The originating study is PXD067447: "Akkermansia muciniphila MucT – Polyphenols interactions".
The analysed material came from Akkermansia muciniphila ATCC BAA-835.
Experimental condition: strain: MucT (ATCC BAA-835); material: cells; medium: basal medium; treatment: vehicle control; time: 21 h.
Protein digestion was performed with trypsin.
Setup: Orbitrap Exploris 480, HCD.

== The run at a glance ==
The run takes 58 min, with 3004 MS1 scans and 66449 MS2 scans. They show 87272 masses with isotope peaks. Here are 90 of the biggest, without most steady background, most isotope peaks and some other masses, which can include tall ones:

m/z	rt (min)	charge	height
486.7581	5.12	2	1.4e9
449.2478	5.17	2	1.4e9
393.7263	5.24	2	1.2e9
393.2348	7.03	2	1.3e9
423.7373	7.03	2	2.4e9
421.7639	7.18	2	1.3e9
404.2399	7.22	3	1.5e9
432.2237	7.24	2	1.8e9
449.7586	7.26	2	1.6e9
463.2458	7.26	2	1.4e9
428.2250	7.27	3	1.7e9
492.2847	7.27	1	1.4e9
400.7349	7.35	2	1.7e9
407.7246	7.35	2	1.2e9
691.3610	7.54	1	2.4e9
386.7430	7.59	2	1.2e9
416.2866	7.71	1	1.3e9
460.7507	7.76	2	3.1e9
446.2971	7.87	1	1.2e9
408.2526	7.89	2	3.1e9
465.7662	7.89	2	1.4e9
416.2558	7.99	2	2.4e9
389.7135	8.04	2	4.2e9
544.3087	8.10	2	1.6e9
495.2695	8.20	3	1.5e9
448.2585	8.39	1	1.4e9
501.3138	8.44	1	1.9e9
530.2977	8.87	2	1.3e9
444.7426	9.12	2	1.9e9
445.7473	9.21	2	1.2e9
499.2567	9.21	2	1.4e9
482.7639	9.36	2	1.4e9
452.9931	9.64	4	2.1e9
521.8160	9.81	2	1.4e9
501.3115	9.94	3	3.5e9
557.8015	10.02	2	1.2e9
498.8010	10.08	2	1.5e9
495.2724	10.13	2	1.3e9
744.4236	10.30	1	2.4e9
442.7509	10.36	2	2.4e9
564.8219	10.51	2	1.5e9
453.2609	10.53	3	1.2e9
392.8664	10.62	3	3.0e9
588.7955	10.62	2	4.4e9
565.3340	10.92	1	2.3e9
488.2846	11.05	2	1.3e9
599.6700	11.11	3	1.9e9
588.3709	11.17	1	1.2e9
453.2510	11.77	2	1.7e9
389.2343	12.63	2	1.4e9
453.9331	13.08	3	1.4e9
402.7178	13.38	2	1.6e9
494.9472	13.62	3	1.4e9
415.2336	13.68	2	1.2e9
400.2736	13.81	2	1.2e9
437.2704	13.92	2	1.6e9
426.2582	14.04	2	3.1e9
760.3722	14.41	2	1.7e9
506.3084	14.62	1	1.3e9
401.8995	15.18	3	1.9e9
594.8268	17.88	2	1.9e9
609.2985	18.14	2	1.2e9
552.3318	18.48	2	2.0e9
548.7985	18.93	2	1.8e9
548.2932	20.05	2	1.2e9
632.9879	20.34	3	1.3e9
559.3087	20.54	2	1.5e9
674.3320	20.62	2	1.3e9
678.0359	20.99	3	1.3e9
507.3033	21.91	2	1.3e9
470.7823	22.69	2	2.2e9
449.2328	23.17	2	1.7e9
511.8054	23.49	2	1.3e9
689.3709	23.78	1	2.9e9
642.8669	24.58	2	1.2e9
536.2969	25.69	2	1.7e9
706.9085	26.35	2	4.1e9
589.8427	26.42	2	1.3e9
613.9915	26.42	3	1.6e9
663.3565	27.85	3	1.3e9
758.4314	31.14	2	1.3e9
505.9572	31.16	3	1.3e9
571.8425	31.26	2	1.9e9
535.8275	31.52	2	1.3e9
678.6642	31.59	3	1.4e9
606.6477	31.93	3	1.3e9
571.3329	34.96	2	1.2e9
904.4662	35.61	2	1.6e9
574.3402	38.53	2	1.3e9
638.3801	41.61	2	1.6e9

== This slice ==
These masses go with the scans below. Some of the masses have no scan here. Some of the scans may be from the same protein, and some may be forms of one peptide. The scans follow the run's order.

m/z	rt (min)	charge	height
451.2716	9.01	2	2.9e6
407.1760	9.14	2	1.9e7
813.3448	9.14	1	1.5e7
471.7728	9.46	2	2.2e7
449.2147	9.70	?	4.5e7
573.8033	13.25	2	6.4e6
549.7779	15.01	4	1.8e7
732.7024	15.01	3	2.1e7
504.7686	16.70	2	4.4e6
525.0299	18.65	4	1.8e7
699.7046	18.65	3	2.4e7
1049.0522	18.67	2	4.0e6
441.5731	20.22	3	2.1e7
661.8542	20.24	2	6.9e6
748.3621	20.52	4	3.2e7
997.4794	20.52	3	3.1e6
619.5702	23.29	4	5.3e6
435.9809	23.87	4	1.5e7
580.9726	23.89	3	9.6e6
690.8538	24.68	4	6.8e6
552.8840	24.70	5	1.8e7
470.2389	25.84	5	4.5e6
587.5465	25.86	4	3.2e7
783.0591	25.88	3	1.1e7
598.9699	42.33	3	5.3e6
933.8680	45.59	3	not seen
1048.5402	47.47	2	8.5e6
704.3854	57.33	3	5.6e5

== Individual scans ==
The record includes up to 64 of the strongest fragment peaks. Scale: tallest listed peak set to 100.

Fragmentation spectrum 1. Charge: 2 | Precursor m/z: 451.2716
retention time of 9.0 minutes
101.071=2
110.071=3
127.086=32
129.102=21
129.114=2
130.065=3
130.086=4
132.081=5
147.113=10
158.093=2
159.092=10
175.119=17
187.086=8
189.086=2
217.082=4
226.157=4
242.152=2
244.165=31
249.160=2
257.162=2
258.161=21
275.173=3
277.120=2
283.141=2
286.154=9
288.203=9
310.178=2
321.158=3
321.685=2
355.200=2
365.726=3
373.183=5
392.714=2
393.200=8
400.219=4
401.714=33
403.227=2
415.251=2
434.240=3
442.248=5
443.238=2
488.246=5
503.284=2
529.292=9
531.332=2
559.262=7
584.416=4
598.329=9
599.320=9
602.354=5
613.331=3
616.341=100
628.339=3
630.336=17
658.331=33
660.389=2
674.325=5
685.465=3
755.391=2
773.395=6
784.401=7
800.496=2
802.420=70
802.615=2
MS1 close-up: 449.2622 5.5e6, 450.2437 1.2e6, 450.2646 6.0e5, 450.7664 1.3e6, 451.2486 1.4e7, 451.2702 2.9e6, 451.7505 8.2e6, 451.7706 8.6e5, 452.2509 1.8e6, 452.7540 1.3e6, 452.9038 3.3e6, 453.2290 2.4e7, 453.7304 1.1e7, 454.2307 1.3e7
Annotated peaks: 129.10: y1-H2O, 130.09: y1-NH3, 147.11: y1, 189.09: a2, 217.08: b2, 584.42: y5, 685.47: y6, 800.50: y7
Call: TDTPVLKK (high, 90%)
Protein: Sialate O-acetylesterase domain-containing protein (Amuc_0454, B2UNI0)
Apparently also in the isolation window: VWSREPK, 2+, precursor 451.25. Ions: 244.17: y2, 529.29: b4, 616.34: y5, 658.33: b5, 755.39: b6, 802.42: y6

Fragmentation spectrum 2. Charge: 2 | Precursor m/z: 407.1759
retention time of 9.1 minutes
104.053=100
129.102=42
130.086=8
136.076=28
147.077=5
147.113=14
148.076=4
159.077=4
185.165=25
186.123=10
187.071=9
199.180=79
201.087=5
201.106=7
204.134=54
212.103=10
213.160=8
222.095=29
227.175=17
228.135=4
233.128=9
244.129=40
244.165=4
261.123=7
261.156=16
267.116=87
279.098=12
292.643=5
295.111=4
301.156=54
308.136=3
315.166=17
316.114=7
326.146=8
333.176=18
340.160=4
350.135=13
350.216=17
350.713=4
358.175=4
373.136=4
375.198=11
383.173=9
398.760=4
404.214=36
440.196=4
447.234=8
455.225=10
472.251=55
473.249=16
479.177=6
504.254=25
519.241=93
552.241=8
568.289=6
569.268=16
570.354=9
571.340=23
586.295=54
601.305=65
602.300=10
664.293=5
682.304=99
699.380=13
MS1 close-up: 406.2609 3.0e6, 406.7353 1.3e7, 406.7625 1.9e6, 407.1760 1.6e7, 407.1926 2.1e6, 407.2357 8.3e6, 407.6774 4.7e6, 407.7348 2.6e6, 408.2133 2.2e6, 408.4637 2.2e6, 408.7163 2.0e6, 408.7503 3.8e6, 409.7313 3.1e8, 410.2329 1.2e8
Annotated peaks: 104.05: imm(M), 129.10: y1-H2O, 130.09: y1-NH3, 136.08: imm(Y), 147.11: y1, 159.08: DA-CO internal, 186.12: y2-H2O, 187.07: DA internal, 201.09: AE internal, 204.13: y2, 267.12: a2, 279.10: YD internal, 295.11: b2, 315.17: y3-H2O, 316.11: DAE internal, 333.18: y3, 350.14: YDA internal, 373.14: DAEG internal, 404.21: y4, 479.18: YDAE internal, 519.24: y5, 664.29: y6-H2O, 682.30: y6
Call: MYDAEGK (very high, 99%)
Protein: ErfK/YbiS/YcfS/YnhG family protein (Amuc_0820, B2UQB8)
Apparently also in the isolation window: LINPNNK, 2+, precursor 406.74. Ions: 227.18: b2, 261.16: y2, 375.20: y3, 472.25: y4, 586.30: y5, 699.38: y6

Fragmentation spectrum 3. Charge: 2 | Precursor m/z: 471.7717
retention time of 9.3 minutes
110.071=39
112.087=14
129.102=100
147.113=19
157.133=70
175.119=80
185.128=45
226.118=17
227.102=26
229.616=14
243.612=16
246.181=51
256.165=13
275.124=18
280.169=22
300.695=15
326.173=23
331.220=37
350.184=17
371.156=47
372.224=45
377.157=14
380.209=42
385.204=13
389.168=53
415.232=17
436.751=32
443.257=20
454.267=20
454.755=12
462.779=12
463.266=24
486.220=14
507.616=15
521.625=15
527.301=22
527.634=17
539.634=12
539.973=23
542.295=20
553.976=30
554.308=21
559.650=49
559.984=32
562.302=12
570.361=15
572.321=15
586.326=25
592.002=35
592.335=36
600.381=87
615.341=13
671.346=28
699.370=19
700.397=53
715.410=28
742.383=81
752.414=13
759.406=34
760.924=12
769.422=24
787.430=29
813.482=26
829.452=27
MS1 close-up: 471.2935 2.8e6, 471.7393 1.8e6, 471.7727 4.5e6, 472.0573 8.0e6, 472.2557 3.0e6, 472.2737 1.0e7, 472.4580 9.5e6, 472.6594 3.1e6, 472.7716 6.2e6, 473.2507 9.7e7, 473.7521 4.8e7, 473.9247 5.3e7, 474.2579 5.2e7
Annotated peaks: 112.09: imm(R-NH3), 175.12: y1, 300.70: y5++, 415.23: y7++, 600.38: y5, 715.41: y6, 829.45: y7
Call: INDPSKIR (high, 90%)
Protein: Sialate O-acetylesterase domain-containing protein (Amuc_0454, B2UNI0)
Apparently also in the isolation window: KLSGIAPQK, 2+, precursor 471.29. Ions: 147.11: y1, 372.22: y3, 570.36: b6, 700.40: y7, 813.48: y8

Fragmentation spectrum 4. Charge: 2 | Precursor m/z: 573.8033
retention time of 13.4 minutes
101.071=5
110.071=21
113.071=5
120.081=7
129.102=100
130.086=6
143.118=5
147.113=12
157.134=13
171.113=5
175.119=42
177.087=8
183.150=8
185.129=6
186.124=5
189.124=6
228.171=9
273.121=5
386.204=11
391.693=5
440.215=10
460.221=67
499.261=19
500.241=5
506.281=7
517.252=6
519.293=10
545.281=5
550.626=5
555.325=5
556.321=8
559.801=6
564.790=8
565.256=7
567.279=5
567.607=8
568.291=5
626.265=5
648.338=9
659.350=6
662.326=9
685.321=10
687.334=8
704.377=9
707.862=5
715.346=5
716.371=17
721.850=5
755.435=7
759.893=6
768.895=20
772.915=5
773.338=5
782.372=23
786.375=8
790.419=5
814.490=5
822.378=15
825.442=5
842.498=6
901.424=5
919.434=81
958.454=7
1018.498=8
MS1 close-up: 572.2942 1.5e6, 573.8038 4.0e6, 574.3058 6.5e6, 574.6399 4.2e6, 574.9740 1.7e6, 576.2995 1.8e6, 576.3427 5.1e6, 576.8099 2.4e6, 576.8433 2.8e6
Annotated peaks: 120.08: imm(F), 129.10: y1-H2O, 130.09: y1-NH3, 147.11: y1, 228.17: b2, 391.69: b7++, 460.22: y8++, 499.26: b4, 519.29: y5, 564.79: precursor-H2O++, 648.34: y6, 685.32: b6, 782.37: b7, 822.38: y7, 901.42: y8-H2O, 919.43: y8, 1018.50: y9
Call: KVPC(+71.04)EGPAFK (high, 90%)
Protein: Sialate O-acetylesterase domain-containing protein (Amuc_0454, B2UNI0)

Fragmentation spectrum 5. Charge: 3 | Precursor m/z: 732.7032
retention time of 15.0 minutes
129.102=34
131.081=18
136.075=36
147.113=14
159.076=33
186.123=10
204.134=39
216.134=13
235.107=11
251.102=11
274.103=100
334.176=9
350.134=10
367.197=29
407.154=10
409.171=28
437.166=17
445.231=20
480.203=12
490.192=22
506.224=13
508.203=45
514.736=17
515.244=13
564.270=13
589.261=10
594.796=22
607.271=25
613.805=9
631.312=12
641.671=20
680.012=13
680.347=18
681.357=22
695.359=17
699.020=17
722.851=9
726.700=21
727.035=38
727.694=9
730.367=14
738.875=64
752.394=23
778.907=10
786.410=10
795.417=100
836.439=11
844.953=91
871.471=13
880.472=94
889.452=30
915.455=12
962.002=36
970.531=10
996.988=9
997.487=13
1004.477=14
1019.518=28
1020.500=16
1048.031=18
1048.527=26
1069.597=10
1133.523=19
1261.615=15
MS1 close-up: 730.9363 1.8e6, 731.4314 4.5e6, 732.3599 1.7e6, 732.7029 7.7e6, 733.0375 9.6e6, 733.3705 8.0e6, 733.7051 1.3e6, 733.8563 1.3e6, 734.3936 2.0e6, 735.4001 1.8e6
Annotated peaks: 129.10: y1-H2O, 131.08: a2, 136.08: imm(Y), 147.11: y1, 159.08: b2, 186.12: y2-H2O, 204.13: y2, 216.13: SK internal, 235.11: YA internal, 274.10: b3, 334.18: YAV internal, 350.13: DYA internal, 367.20: y3, 407.15: GDYA internal, 409.17: a4, 437.17: b4, 445.23: y8++, 490.19: b5-H2O, 508.20: b5, 589.26: b6-H2O, 607.27: b6, 631.31: y11++, 641.67: y17+++, 680.01: y18+++, 680.35: y18+++ M+1, 681.36: y6, 695.36: y12++, 699.02: y19+++, 722.85: b13++, 726.70: precursor-H2O+++, 727.04: precursor-H2O+++ M+1, 730.37: y13-NH3++, 738.88: y13++, 752.39: y7, 786.41: y14-H2O++, 795.42: y14++, 836.44: y15-NH3++, 844.95: y15++, 871.47: y16-H2O++, 880.47: y16++, 889.45: y8, 915.46: b17++, 962.00: y17++, 996.99: b18++, 997.49: b18++ M+1, 1004.48: y9, 1019.52: y18++, 1048.03: y19++, 1048.53: y19++ M+1, 1133.52: y10, 1261.62: y11
Call: TGDYAVISKKEDHASNLYGK (very high, 99%)
Protein: ErfK/YbiS/YcfS/YnhG family protein (Amuc_0820, B2UQB8)

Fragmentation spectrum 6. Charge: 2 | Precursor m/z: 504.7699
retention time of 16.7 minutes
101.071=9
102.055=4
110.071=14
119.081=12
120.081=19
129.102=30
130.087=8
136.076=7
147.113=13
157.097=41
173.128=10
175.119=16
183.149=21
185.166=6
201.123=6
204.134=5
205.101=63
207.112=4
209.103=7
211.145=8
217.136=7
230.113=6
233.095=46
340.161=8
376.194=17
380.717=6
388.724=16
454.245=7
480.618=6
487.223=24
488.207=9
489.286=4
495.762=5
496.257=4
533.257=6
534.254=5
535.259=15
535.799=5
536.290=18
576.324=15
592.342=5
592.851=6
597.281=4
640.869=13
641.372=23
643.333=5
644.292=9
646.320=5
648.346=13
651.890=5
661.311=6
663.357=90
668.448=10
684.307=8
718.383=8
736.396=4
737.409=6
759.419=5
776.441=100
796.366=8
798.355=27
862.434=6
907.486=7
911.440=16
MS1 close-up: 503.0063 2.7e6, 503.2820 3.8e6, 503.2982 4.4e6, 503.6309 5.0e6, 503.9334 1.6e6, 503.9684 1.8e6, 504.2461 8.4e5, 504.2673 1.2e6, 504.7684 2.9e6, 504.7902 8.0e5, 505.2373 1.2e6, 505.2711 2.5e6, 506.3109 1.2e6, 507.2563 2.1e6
Annotated peaks: 129.10: y1-H2O, 130.09: y1-NH3, 147.11: y1, 173.13: IS-CO internal, 201.12: IS internal, 205.10: a2, 233.10: b2, 388.72: y6++, 454.25: y7++, 495.76: precursor-H2O++, 496.26: precursor-NH3++, 576.32: y4, 663.36: y5, 759.42: y6-NH3, 776.44: y6, 907.49: y7
Call: TMISSWRK (very high, 99%)
Protein: Sialate O-acetylesterase domain-containing protein (Amuc_0454, B2UNI0)

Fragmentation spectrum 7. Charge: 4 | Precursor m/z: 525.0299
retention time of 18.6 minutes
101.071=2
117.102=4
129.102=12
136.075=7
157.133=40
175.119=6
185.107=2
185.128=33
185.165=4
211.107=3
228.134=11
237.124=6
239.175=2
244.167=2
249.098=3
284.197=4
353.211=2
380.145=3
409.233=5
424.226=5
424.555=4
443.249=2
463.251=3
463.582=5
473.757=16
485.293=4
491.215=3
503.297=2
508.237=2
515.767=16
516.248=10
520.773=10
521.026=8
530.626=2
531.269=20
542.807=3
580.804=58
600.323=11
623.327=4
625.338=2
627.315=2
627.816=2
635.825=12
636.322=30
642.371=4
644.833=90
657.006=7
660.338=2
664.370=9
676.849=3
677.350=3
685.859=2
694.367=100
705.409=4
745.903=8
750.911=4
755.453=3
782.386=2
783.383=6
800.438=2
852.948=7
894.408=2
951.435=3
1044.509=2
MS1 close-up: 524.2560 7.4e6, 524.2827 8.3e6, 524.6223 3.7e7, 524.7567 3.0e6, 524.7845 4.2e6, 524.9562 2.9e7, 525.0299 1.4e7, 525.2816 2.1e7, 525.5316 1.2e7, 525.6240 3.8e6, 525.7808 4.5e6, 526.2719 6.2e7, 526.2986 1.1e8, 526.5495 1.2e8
Annotated peaks: 101.07: imm(Q), 129.10: y1-H2O, 136.08: imm(Y), 244.17: y2, 443.25: y11+++, 485.29: y8++, 491.22: b4-NH3, 508.24: b4, 520.77: precursor-NH3++++, 521.03: precursor-NH3++++ M+1, 530.63: y13+++, 542.81: y9++, 600.32: y10++, 623.33: y15+++, 625.34: y5-NH3, 642.37: y5, 657.01: y16+++, 664.37: y11++, 745.90: y12++, 755.45: y6, 852.95: y14++
Call: KTYDVYKDDTLLNRQPK (high, 90%)
Protein: ErfK/YbiS/YcfS/YnhG family protein (Amuc_0820, B2UQB8)

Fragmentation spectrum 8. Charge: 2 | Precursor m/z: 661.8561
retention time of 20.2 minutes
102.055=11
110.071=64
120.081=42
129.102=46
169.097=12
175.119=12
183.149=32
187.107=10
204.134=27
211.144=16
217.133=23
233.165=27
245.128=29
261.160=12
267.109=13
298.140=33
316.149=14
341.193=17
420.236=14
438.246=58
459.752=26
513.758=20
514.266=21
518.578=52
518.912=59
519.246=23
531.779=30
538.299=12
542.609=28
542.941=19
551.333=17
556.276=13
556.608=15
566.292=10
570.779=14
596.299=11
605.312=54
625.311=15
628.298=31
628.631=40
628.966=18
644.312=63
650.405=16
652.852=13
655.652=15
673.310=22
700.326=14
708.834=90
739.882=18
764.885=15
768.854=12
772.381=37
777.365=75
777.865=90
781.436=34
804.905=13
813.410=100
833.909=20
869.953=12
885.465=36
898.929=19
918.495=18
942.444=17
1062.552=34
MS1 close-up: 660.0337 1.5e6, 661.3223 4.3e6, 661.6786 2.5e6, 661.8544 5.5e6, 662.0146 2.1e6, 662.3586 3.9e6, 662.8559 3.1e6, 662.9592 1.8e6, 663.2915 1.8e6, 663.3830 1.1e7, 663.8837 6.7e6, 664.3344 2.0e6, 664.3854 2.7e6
Annotated peaks: 110.07: imm(H), 120.08: imm(F), 129.10: y1-H2O, 187.11: y2-NH3, 204.13: y2, 233.17: a2, 261.16: b2, 341.19: y3, 420.24: y4-H2O, 438.25: y4, 459.75: y8++, 531.78: y10++, 551.33: y5, 605.31: y11++, 652.85: precursor-H2O++, 673.31: b6, 772.38: b7, 781.44: y7, 885.47: b8, 918.50: y8, 1062.55: y10
Call: IFGSHMVLPHGK (very high, 99%)
Protein: Sialate O-acetylesterase domain-containing protein (Amuc_0454, B2UNI0)

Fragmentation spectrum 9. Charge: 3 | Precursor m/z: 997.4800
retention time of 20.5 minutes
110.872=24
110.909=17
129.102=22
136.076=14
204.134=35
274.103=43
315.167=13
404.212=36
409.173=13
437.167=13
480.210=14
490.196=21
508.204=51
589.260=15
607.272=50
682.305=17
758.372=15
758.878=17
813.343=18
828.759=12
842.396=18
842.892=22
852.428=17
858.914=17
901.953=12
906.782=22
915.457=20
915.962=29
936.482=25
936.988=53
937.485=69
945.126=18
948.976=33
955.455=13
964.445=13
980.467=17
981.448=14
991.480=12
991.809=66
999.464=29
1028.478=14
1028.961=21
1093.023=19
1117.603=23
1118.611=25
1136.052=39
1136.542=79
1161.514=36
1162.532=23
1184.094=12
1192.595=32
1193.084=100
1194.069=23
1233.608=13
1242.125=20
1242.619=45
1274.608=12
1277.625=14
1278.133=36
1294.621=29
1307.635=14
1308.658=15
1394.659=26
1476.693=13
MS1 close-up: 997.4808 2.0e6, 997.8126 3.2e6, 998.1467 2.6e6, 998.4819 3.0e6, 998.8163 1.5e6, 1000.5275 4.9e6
Against scan 5, this peptide measures about 794.33 Da heavier. The peaks in common include that scan's b3, b4, b5, b6, b17++ and y2. Shifted by that mass, divided by the ion's charge: scan 5's y3 to 1161.51 (y10 here), y8++ to 842.40 (y15++ here), y11++ to 1028.48 (y18++ here), y13++ to 1136.05 (y20++ here), y14++ to 1192.60 (y21++ here).
Annotated peaks: 129.10: y1-H2O, 136.08: imm(Y), 204.13: y2, 274.10: b3, 315.17: y3-H2O, 404.21: y4, 409.17: a4, 437.17: b4, 480.21: a5, 490.20: b5-H2O, 508.20: b5, 589.26: b6-H2O, 607.27: b6, 682.31: y6, 758.37: b14++, 758.88: b14++ M+1, 813.34: y7, 842.40: y15++, 842.89: y15++ M+1, 858.91: b16++, 915.46: b17++, 915.96: b17++ M+1, 964.45: y17++, 980.47: y9-H2O, 981.45: y9-NH3, 991.48: precursor-H2O+++, 991.81: precursor-NH3+++, 1028.48: y18++, 1136.05: y20++, 1161.51: y10, 1192.60: y21++, 1233.61: y22-NH3++, 1242.13: y22++, 1242.62: y22++ M+1, 1274.61: y11, 1277.63: y23++, 1278.13: y23++ M+1, 1307.64: b12
Call: TGDYAVISKKEDHASNLYGKMYDAEGK (very high, 99%)
Protein: ErfK/YbiS/YcfS/YnhG family protein (Amuc_0820, B2UQB8)

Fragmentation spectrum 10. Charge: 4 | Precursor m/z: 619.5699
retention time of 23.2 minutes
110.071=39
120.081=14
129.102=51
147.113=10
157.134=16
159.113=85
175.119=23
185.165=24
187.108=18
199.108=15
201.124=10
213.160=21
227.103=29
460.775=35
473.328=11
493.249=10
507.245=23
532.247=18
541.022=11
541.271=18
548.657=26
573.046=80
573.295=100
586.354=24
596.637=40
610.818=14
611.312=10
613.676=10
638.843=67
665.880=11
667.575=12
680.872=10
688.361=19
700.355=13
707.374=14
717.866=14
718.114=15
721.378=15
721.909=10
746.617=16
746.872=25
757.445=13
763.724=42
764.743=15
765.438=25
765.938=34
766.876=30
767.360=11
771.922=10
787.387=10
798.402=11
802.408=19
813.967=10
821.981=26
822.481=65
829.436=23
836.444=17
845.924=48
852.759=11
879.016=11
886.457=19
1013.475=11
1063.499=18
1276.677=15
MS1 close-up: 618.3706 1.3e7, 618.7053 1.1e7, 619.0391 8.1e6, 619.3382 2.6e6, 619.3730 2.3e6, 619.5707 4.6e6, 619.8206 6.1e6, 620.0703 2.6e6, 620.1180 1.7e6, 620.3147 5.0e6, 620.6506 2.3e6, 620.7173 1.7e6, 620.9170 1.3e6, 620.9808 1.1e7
Annotated peaks: 110.07: imm(H), 120.08: imm(F), 129.10: y1-H2O, 147.11: y1, 159.11: a2, 187.11: b2, 573.05: y19++++, 573.30: y19++++ M+1, 638.84: y11++, 688.36: y17+++, 707.37: y12++, 757.45: y6, 763.72: y19+++, 829.44: y14++, 886.46: y15++, 1276.68: y11
Call: SVPEYKNPFHPSTYAHFVARK (high, 90%)
Protein: ErfK/YbiS/YcfS/YnhG family protein (Amuc_0820, B2UQB8)

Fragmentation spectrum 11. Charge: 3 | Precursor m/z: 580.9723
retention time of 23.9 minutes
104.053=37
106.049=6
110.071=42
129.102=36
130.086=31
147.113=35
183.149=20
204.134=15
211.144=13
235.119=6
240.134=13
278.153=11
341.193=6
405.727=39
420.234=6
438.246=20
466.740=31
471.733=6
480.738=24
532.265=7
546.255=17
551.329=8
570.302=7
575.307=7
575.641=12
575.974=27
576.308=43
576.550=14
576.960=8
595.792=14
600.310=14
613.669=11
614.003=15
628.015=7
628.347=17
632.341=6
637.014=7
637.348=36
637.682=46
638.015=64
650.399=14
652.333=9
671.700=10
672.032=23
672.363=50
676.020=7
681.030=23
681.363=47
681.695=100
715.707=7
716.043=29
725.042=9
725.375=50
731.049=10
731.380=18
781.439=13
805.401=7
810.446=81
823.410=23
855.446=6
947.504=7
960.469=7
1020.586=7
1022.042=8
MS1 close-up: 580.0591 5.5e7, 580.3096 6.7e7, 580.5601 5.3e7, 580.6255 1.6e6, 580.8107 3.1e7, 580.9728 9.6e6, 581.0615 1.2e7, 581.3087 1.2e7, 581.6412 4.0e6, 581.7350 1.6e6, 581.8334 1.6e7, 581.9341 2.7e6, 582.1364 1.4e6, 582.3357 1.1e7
Relative to scan 8, the neutral mass is about 418.20 Da heavier. Shared peaks include that scan's y2, y3, y4, y5 and y7.
Annotated peaks: 104.05: imm(M), 110.07: imm(H), 129.10: y1-H2O, 130.09: y1-NH3, 147.11: y1, 204.13: y2, 341.19: y3, 420.23: y4-H2O, 438.25: y4, 471.73: b8-H2O++, 480.74: b8++, 546.26: b9++, 551.33: y5, 595.79: b10++, 650.40: y6, 652.33: b11++, 781.44: y7, 805.40: b7-H2O, 823.41: b7, 960.47: b8
Call: FDRIFGSHMVLPHGK (very high, 99%)
Protein: Sialate O-acetylesterase domain-containing protein (Amuc_0454, B2UNI0)

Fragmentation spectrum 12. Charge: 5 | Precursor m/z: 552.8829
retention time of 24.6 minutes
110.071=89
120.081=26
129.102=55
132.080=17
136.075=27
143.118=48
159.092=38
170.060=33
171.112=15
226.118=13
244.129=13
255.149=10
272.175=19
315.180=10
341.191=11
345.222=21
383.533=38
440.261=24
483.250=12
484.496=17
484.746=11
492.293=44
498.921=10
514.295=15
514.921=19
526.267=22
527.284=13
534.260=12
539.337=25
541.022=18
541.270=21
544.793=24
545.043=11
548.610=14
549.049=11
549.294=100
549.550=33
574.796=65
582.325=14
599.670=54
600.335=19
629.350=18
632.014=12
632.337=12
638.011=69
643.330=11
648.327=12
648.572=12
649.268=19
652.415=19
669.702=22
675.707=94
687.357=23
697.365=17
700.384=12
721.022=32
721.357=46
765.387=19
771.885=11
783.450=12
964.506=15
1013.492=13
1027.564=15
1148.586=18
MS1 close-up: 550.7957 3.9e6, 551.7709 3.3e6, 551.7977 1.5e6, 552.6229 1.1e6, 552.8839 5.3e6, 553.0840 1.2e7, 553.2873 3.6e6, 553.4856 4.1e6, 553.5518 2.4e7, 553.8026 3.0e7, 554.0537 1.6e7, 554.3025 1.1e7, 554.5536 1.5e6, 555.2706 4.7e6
Annotated peaks: 110.07: imm(H), 120.08: imm(F), 136.08: imm(Y), 143.12: a2, 171.11: b2, 315.18: y5++, 345.22: y3, 383.53: y10+++, 483.25: b5-H2O, 492.29: y4, 526.27: y9++, 548.61: y14+++, 574.80: y10++, 582.33: b6-H2O, 600.34: b6, 629.35: y5, 643.33: y11++, 700.38: y6, 721.02: y18+++, 721.36: y18+++ M+1, 765.39: y13++, 964.51: y8, 1148.59: y10
Call: AVDKSVPEYKNPFHPSTYAHFVAR (very high, 99%)
Protein: ErfK/YbiS/YcfS/YnhG family protein (Amuc_0820, B2UQB8)
Apparently also in the isolation window: WLDQRDKNKPFMLVVGHK, 4+, precursor 553.55. Ions: 341.19: y3, 440.26: y4, 652.42: y6, 783.45: y7

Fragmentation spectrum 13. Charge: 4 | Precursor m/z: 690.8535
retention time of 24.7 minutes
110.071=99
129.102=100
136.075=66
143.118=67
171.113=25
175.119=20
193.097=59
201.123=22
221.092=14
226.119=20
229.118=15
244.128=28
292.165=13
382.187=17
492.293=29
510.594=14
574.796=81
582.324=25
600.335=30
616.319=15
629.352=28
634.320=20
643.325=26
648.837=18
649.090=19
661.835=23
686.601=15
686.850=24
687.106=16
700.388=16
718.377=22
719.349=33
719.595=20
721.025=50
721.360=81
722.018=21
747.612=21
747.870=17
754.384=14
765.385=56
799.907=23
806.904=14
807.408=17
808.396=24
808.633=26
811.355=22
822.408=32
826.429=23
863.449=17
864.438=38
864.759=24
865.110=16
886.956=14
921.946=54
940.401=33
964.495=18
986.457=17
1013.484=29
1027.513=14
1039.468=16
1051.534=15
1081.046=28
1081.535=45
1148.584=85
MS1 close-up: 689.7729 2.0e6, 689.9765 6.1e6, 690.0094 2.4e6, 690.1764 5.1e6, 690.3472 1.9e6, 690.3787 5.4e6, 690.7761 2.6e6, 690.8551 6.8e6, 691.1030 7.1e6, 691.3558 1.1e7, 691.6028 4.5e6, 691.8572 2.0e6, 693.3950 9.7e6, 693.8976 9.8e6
The same neutral mass as scan 12, in a different charge state and at about the same time. Shared peaks include that scan's y5, y6, y8, y10, y10++, y11++, y13++ and y18+++.
Annotated peaks: 110.07: imm(H), 136.08: imm(Y), 143.12: a2, 171.11: b2, 175.12: y1, 244.13: DK internal, 292.17: YK internal, 382.19: PFH internal, 492.29: y4, 510.59: y13+++, 574.80: y10++, 582.32: b6-H2O, 600.34: b6, 616.32: b11++, 629.35: y5, 634.32: y11-H2O++, 643.33: y11++, 686.60: precursor-NH3++++, 686.85: precursor-NH3++++ M+1, 687.11: precursor-NH3++++ M+2, 700.39: y6, 721.03: y18+++, 721.36: y18+++ M+1, 765.39: y13++, 806.90: b14++, 807.41: b14++ M+1, 822.41: y14++, 826.43: b8, 863.45: y7, 964.50: y8, 1051.53: y9, 1148.58: y10
Call: AVDKSVPEYKNPFHPSTYAHFVAR (very high, 99%)
Protein: ErfK/YbiS/YcfS/YnhG family protein (Amuc_0820, B2UQB8)

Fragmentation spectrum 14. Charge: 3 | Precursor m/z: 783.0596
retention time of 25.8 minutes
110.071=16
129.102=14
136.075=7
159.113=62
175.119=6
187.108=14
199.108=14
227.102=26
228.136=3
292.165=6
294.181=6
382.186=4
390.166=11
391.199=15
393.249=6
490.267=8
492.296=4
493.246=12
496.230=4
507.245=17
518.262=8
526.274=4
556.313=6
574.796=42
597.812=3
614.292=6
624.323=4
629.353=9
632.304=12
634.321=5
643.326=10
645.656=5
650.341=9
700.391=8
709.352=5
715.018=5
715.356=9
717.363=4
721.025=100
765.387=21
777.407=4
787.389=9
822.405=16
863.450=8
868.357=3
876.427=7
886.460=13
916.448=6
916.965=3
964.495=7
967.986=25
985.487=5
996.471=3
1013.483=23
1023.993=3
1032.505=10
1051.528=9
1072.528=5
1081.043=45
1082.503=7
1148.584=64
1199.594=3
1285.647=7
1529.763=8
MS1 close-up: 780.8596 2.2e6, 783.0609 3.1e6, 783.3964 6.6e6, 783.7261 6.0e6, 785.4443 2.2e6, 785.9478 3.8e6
Against scan 10, the neutral mass is about 128.09 Da lighter. Recurring here: that scan's b2. Moved by the same mass, divided by the ion's charge: scan 10's y6 to 629.35 (y5 here), y11 to 1148.58 (y10 here), y11++ to 574.80 (y10++ here), y12++ to 643.33 (y11++ here), y14++ to 765.39 (y13++ here).
Annotated peaks: 110.07: imm(H), 136.08: imm(Y), 159.11: a2, 175.12: y1, 187.11: b2, 199.11: PE-CO internal, 227.10: PE internal, 292.17: YK internal, 382.19: PFH internal, 390.17: PEY internal, 492.30: y4, 496.23: NPFH internal, 518.26: PEYK internal, 526.27: y9++, 574.80: y10++, 629.35: y5, 632.30: PEYKN internal, 634.32: y11-H2O++, 643.33: y11++, 700.39: y6, 721.03: y18+++, 765.39: y13++, 822.41: y14++, 863.45: y7, 886.46: y15++, 964.50: y8, 967.99: y16++, 1023.99: y17-NH3++, 1032.51: y17++, 1051.53: y9, 1072.53: y18-NH3++, 1081.04: y18++, 1148.58: y10, 1199.59: b10, 1285.65: y11, 1529.76: y13
Call: SVPEYKNPFHPSTYAHFVAR (very high, 99%)
Protein: ErfK/YbiS/YcfS/YnhG family protein (Amuc_0820, B2UQB8)

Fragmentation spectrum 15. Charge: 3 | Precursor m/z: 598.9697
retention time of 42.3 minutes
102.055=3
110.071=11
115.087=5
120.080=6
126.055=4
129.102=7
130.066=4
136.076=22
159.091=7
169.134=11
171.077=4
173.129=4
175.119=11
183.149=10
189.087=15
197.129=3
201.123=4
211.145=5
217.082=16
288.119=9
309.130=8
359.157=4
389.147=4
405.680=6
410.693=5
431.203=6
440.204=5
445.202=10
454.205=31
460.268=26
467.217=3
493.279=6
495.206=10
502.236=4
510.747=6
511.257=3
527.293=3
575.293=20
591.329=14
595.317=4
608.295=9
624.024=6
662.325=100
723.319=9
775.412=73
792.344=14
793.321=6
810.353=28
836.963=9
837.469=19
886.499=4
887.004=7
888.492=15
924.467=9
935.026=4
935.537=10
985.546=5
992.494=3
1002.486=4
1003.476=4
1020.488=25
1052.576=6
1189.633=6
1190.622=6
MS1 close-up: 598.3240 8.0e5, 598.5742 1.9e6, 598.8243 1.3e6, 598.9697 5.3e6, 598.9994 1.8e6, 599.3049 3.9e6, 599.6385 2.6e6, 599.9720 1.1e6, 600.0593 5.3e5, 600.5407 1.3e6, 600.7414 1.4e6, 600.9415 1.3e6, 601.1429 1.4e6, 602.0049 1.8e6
Annotated peaks: 110.07: imm(H), 159.09: imm(W), 173.13: IS-CO internal, 175.12: y1, 183.15: PL-CO internal, 201.12: IS internal, 211.15: PL internal, 309.13: b3, 389.15: SDW internal, 405.68: b7++, 445.20: b8-H2O++, 454.21: b8++, 460.27: y3, 467.22: a4, 493.28: y8++, 495.21: b4, 502.24: b9-NH3++, 510.75: b9++, 575.29: y4, 608.30: b5, 662.33: y5, 723.32: b6, 775.41: y6, 792.34: b7-H2O, 793.32: b7-NH3, 810.35: b7, 888.49: y7, 985.55: y8, 992.49: a9, 1002.49: b9-H2O, 1020.49: b9
Call: GNHWLDSPLISDWVR (very high, 99%)
Protein: Sialate O-acetylesterase domain-containing protein (Amuc_0454, B2UNI0)

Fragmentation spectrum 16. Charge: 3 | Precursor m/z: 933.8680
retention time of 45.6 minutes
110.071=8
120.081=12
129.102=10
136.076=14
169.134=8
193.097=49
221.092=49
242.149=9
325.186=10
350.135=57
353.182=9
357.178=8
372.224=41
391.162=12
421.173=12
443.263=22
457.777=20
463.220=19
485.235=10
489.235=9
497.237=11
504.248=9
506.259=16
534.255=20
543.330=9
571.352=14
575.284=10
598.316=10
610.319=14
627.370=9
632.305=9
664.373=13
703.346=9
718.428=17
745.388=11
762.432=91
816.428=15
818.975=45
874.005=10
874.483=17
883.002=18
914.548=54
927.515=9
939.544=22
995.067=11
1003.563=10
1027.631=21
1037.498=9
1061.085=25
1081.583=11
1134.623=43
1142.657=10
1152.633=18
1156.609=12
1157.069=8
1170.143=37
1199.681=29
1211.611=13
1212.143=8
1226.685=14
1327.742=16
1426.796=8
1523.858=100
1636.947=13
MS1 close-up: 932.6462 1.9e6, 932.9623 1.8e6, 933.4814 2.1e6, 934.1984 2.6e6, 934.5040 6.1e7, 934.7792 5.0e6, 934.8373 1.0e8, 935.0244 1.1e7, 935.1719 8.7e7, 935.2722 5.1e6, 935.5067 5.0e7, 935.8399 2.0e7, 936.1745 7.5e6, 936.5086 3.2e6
Annotated peaks: 110.07: imm(H), 927.52: precursor-H2O+++, 1081.58: y10-H2O, 1156.61: y11
Call: LREGLGIPVGIIHSSLGGSEIAAWLPR selected as M+1 (very low, 30%); else LREGLGIPVGIIHSSLGGSEIAAWIPR selected as M+1 (very low, 30%); else LGATPGTVTVRASVKHPGSQKPVSGVIR (very low, 15%)
Protein: Sialate O-acetylesterase domain-containing protein (Amuc_0454, B2UNI0), if the peptide is right

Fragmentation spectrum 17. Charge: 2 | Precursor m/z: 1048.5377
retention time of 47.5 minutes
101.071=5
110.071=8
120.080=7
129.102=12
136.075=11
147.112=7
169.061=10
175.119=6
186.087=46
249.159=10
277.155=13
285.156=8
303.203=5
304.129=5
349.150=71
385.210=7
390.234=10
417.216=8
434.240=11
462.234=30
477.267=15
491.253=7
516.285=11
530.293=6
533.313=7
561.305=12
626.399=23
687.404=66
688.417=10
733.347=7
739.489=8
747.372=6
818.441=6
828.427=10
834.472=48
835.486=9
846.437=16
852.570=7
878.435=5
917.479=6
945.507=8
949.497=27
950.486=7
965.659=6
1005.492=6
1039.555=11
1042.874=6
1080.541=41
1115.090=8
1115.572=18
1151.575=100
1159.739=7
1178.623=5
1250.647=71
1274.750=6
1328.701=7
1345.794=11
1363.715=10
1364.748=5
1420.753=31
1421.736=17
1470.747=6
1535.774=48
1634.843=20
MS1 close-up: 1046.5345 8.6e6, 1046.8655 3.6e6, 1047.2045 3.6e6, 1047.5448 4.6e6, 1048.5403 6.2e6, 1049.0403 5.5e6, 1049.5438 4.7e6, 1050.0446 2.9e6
Annotated peaks: 101.07: imm(Q), 120.08: imm(F), 129.10: y1-H2O, 136.08: imm(Y), 147.11: y1, 169.06: b2-NH3, 186.09: b2, 249.16: YL-CO internal, 277.16: YL internal, 303.20: y3, 349.15: b3, 385.21: LVDG internal, 390.23: y4, 434.24: a4, 462.23: b4, 477.27: y5, 491.25: YLVD internal, 561.31: b5, 687.40: y7, 733.35: b7, 818.44: a8, 828.43: b8-H2O, 834.47: y8, 846.44: b8, 945.51: b9, 949.50: y9, 1080.54: y10, 1151.58: y11, 1250.65: y12, 1363.72: y13, 1420.75: y14, 1535.77: y15, 1634.84: y16
Call: GQYLVDGLVAMDFPLSSGVK (very high, 99%)
Protein: ErfK/YbiS/YcfS/YnhG family protein (Amuc_0820, B2UQB8)
Apparently also in the isolation window: YSWSNLADGHLLLPLLQR, 2+, precursor 1048.58. Ions: 175.12: y1, 626.40: y5, 852.57: y7, 1274.75: y11, 1345.79: y12

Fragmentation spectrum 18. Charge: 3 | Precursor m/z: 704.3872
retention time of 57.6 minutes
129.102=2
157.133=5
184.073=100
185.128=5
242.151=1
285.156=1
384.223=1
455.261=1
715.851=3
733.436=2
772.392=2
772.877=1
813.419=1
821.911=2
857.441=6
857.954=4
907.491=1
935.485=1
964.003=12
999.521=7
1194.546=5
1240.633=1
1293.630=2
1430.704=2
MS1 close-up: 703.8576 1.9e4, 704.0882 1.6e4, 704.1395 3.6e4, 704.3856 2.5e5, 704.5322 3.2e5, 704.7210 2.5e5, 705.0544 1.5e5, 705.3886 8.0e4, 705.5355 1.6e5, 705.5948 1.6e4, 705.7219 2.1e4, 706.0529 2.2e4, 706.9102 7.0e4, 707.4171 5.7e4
Annotated peaks: none
Call: no confident match

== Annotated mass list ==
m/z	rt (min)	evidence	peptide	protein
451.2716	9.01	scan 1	TDTPVLKK	Sialate O-acetylesterase domain-containing protein (B2UNI0)
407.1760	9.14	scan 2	MYDAEGK	ErfK/YbiS/YcfS/YnhG family protein (B2UQB8)
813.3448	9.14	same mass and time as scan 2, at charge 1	MYDAEGK	ErfK/YbiS/YcfS/YnhG family protein (B2UQB8)
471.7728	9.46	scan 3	INDPSKIR	Sialate O-acetylesterase domain-containing protein (B2UNI0)
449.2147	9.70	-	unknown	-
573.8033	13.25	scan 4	KVPC(+71.04)EGPAFK	Sialate O-acetylesterase domain-containing protein (B2UNI0)
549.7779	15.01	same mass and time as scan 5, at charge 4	TGDYAVISKKEDHASNLYGK	ErfK/YbiS/YcfS/YnhG family protein (B2UQB8)
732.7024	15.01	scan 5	TGDYAVISKKEDHASNLYGK	ErfK/YbiS/YcfS/YnhG family protein (B2UQB8)
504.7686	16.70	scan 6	TMISSWRK	Sialate O-acetylesterase domain-containing protein (B2UNI0)
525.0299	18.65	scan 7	KTYDVYKDDTLLNRQPK	ErfK/YbiS/YcfS/YnhG family protein (B2UQB8)
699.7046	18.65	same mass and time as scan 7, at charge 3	KTYDVYKDDTLLNRQPK	ErfK/YbiS/YcfS/YnhG family protein (B2UQB8)
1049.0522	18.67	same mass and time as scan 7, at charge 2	KTYDVYKDDTLLNRQPK	ErfK/YbiS/YcfS/YnhG family protein (B2UQB8)
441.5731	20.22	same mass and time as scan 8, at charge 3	IFGSHMVLPHGK	Sialate O-acetylesterase domain-containing protein (B2UNI0)
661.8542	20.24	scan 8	IFGSHMVLPHGK	Sialate O-acetylesterase domain-containing protein (B2UNI0)
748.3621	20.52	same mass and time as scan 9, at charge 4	TGDYAVISKKEDHASNLYGKMYDAEGK	ErfK/YbiS/YcfS/YnhG family protein (B2UQB8)
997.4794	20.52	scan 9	TGDYAVISKKEDHASNLYGKMYDAEGK	ErfK/YbiS/YcfS/YnhG family protein (B2UQB8)
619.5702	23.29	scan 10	SVPEYKNPFHPSTYAHFVARK	ErfK/YbiS/YcfS/YnhG family protein (B2UQB8)
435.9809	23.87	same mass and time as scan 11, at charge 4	FDRIFGSHMVLPHGK	Sialate O-acetylesterase domain-containing protein (B2UNI0)
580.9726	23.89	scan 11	FDRIFGSHMVLPHGK	Sialate O-acetylesterase domain-containing protein (B2UNI0)
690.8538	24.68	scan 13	AVDKSVPEYKNPFHPSTYAHFVAR	ErfK/YbiS/YcfS/YnhG family protein (B2UQB8)
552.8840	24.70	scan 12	AVDKSVPEYKNPFHPSTYAHFVAR	ErfK/YbiS/YcfS/YnhG family protein (B2UQB8)
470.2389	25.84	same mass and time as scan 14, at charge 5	SVPEYKNPFHPSTYAHFVAR	ErfK/YbiS/YcfS/YnhG family protein (B2UQB8)
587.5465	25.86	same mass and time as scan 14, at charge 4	SVPEYKNPFHPSTYAHFVAR	ErfK/YbiS/YcfS/YnhG family protein (B2UQB8)
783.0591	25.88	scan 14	SVPEYKNPFHPSTYAHFVAR	ErfK/YbiS/YcfS/YnhG family protein (B2UQB8)
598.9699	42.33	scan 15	GNHWLDSPLISDWVR	Sialate O-acetylesterase domain-containing protein (B2UNI0)
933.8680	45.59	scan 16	LREGLGIPVGIIHSSLGGSEIAAWLPR selected as M+1 (only a guess)	Sialate O-acetylesterase domain-containing protein (B2UNI0), if the peptide is right
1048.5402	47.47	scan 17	GQYLVDGLVAMDFPLSSGVK	ErfK/YbiS/YcfS/YnhG family protein (B2UQB8)
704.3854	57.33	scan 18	unknown	-

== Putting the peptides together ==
- Scans 1, 3, 4, 6, 8, 11 and 15: 7 peptides of Sialate O-acetylesterase domain-containing protein (Amuc_0454, B2UNI0). These scans cover residues 25-39, 234-248, 312-319, 336-343, 402-411 and 505-512 of its 512 residues. Scan 16 may belong here too.
- Scans 2, 5, 7, 9, 10, 12, 13, 14 and 17: 8 peptides of ErfK/YbiS/YcfS/YnhG family protein (Amuc_0820, B2UQB8). These scans cover residues 35-59, 63-79, 93-112 and 118-144 of its 243 residues.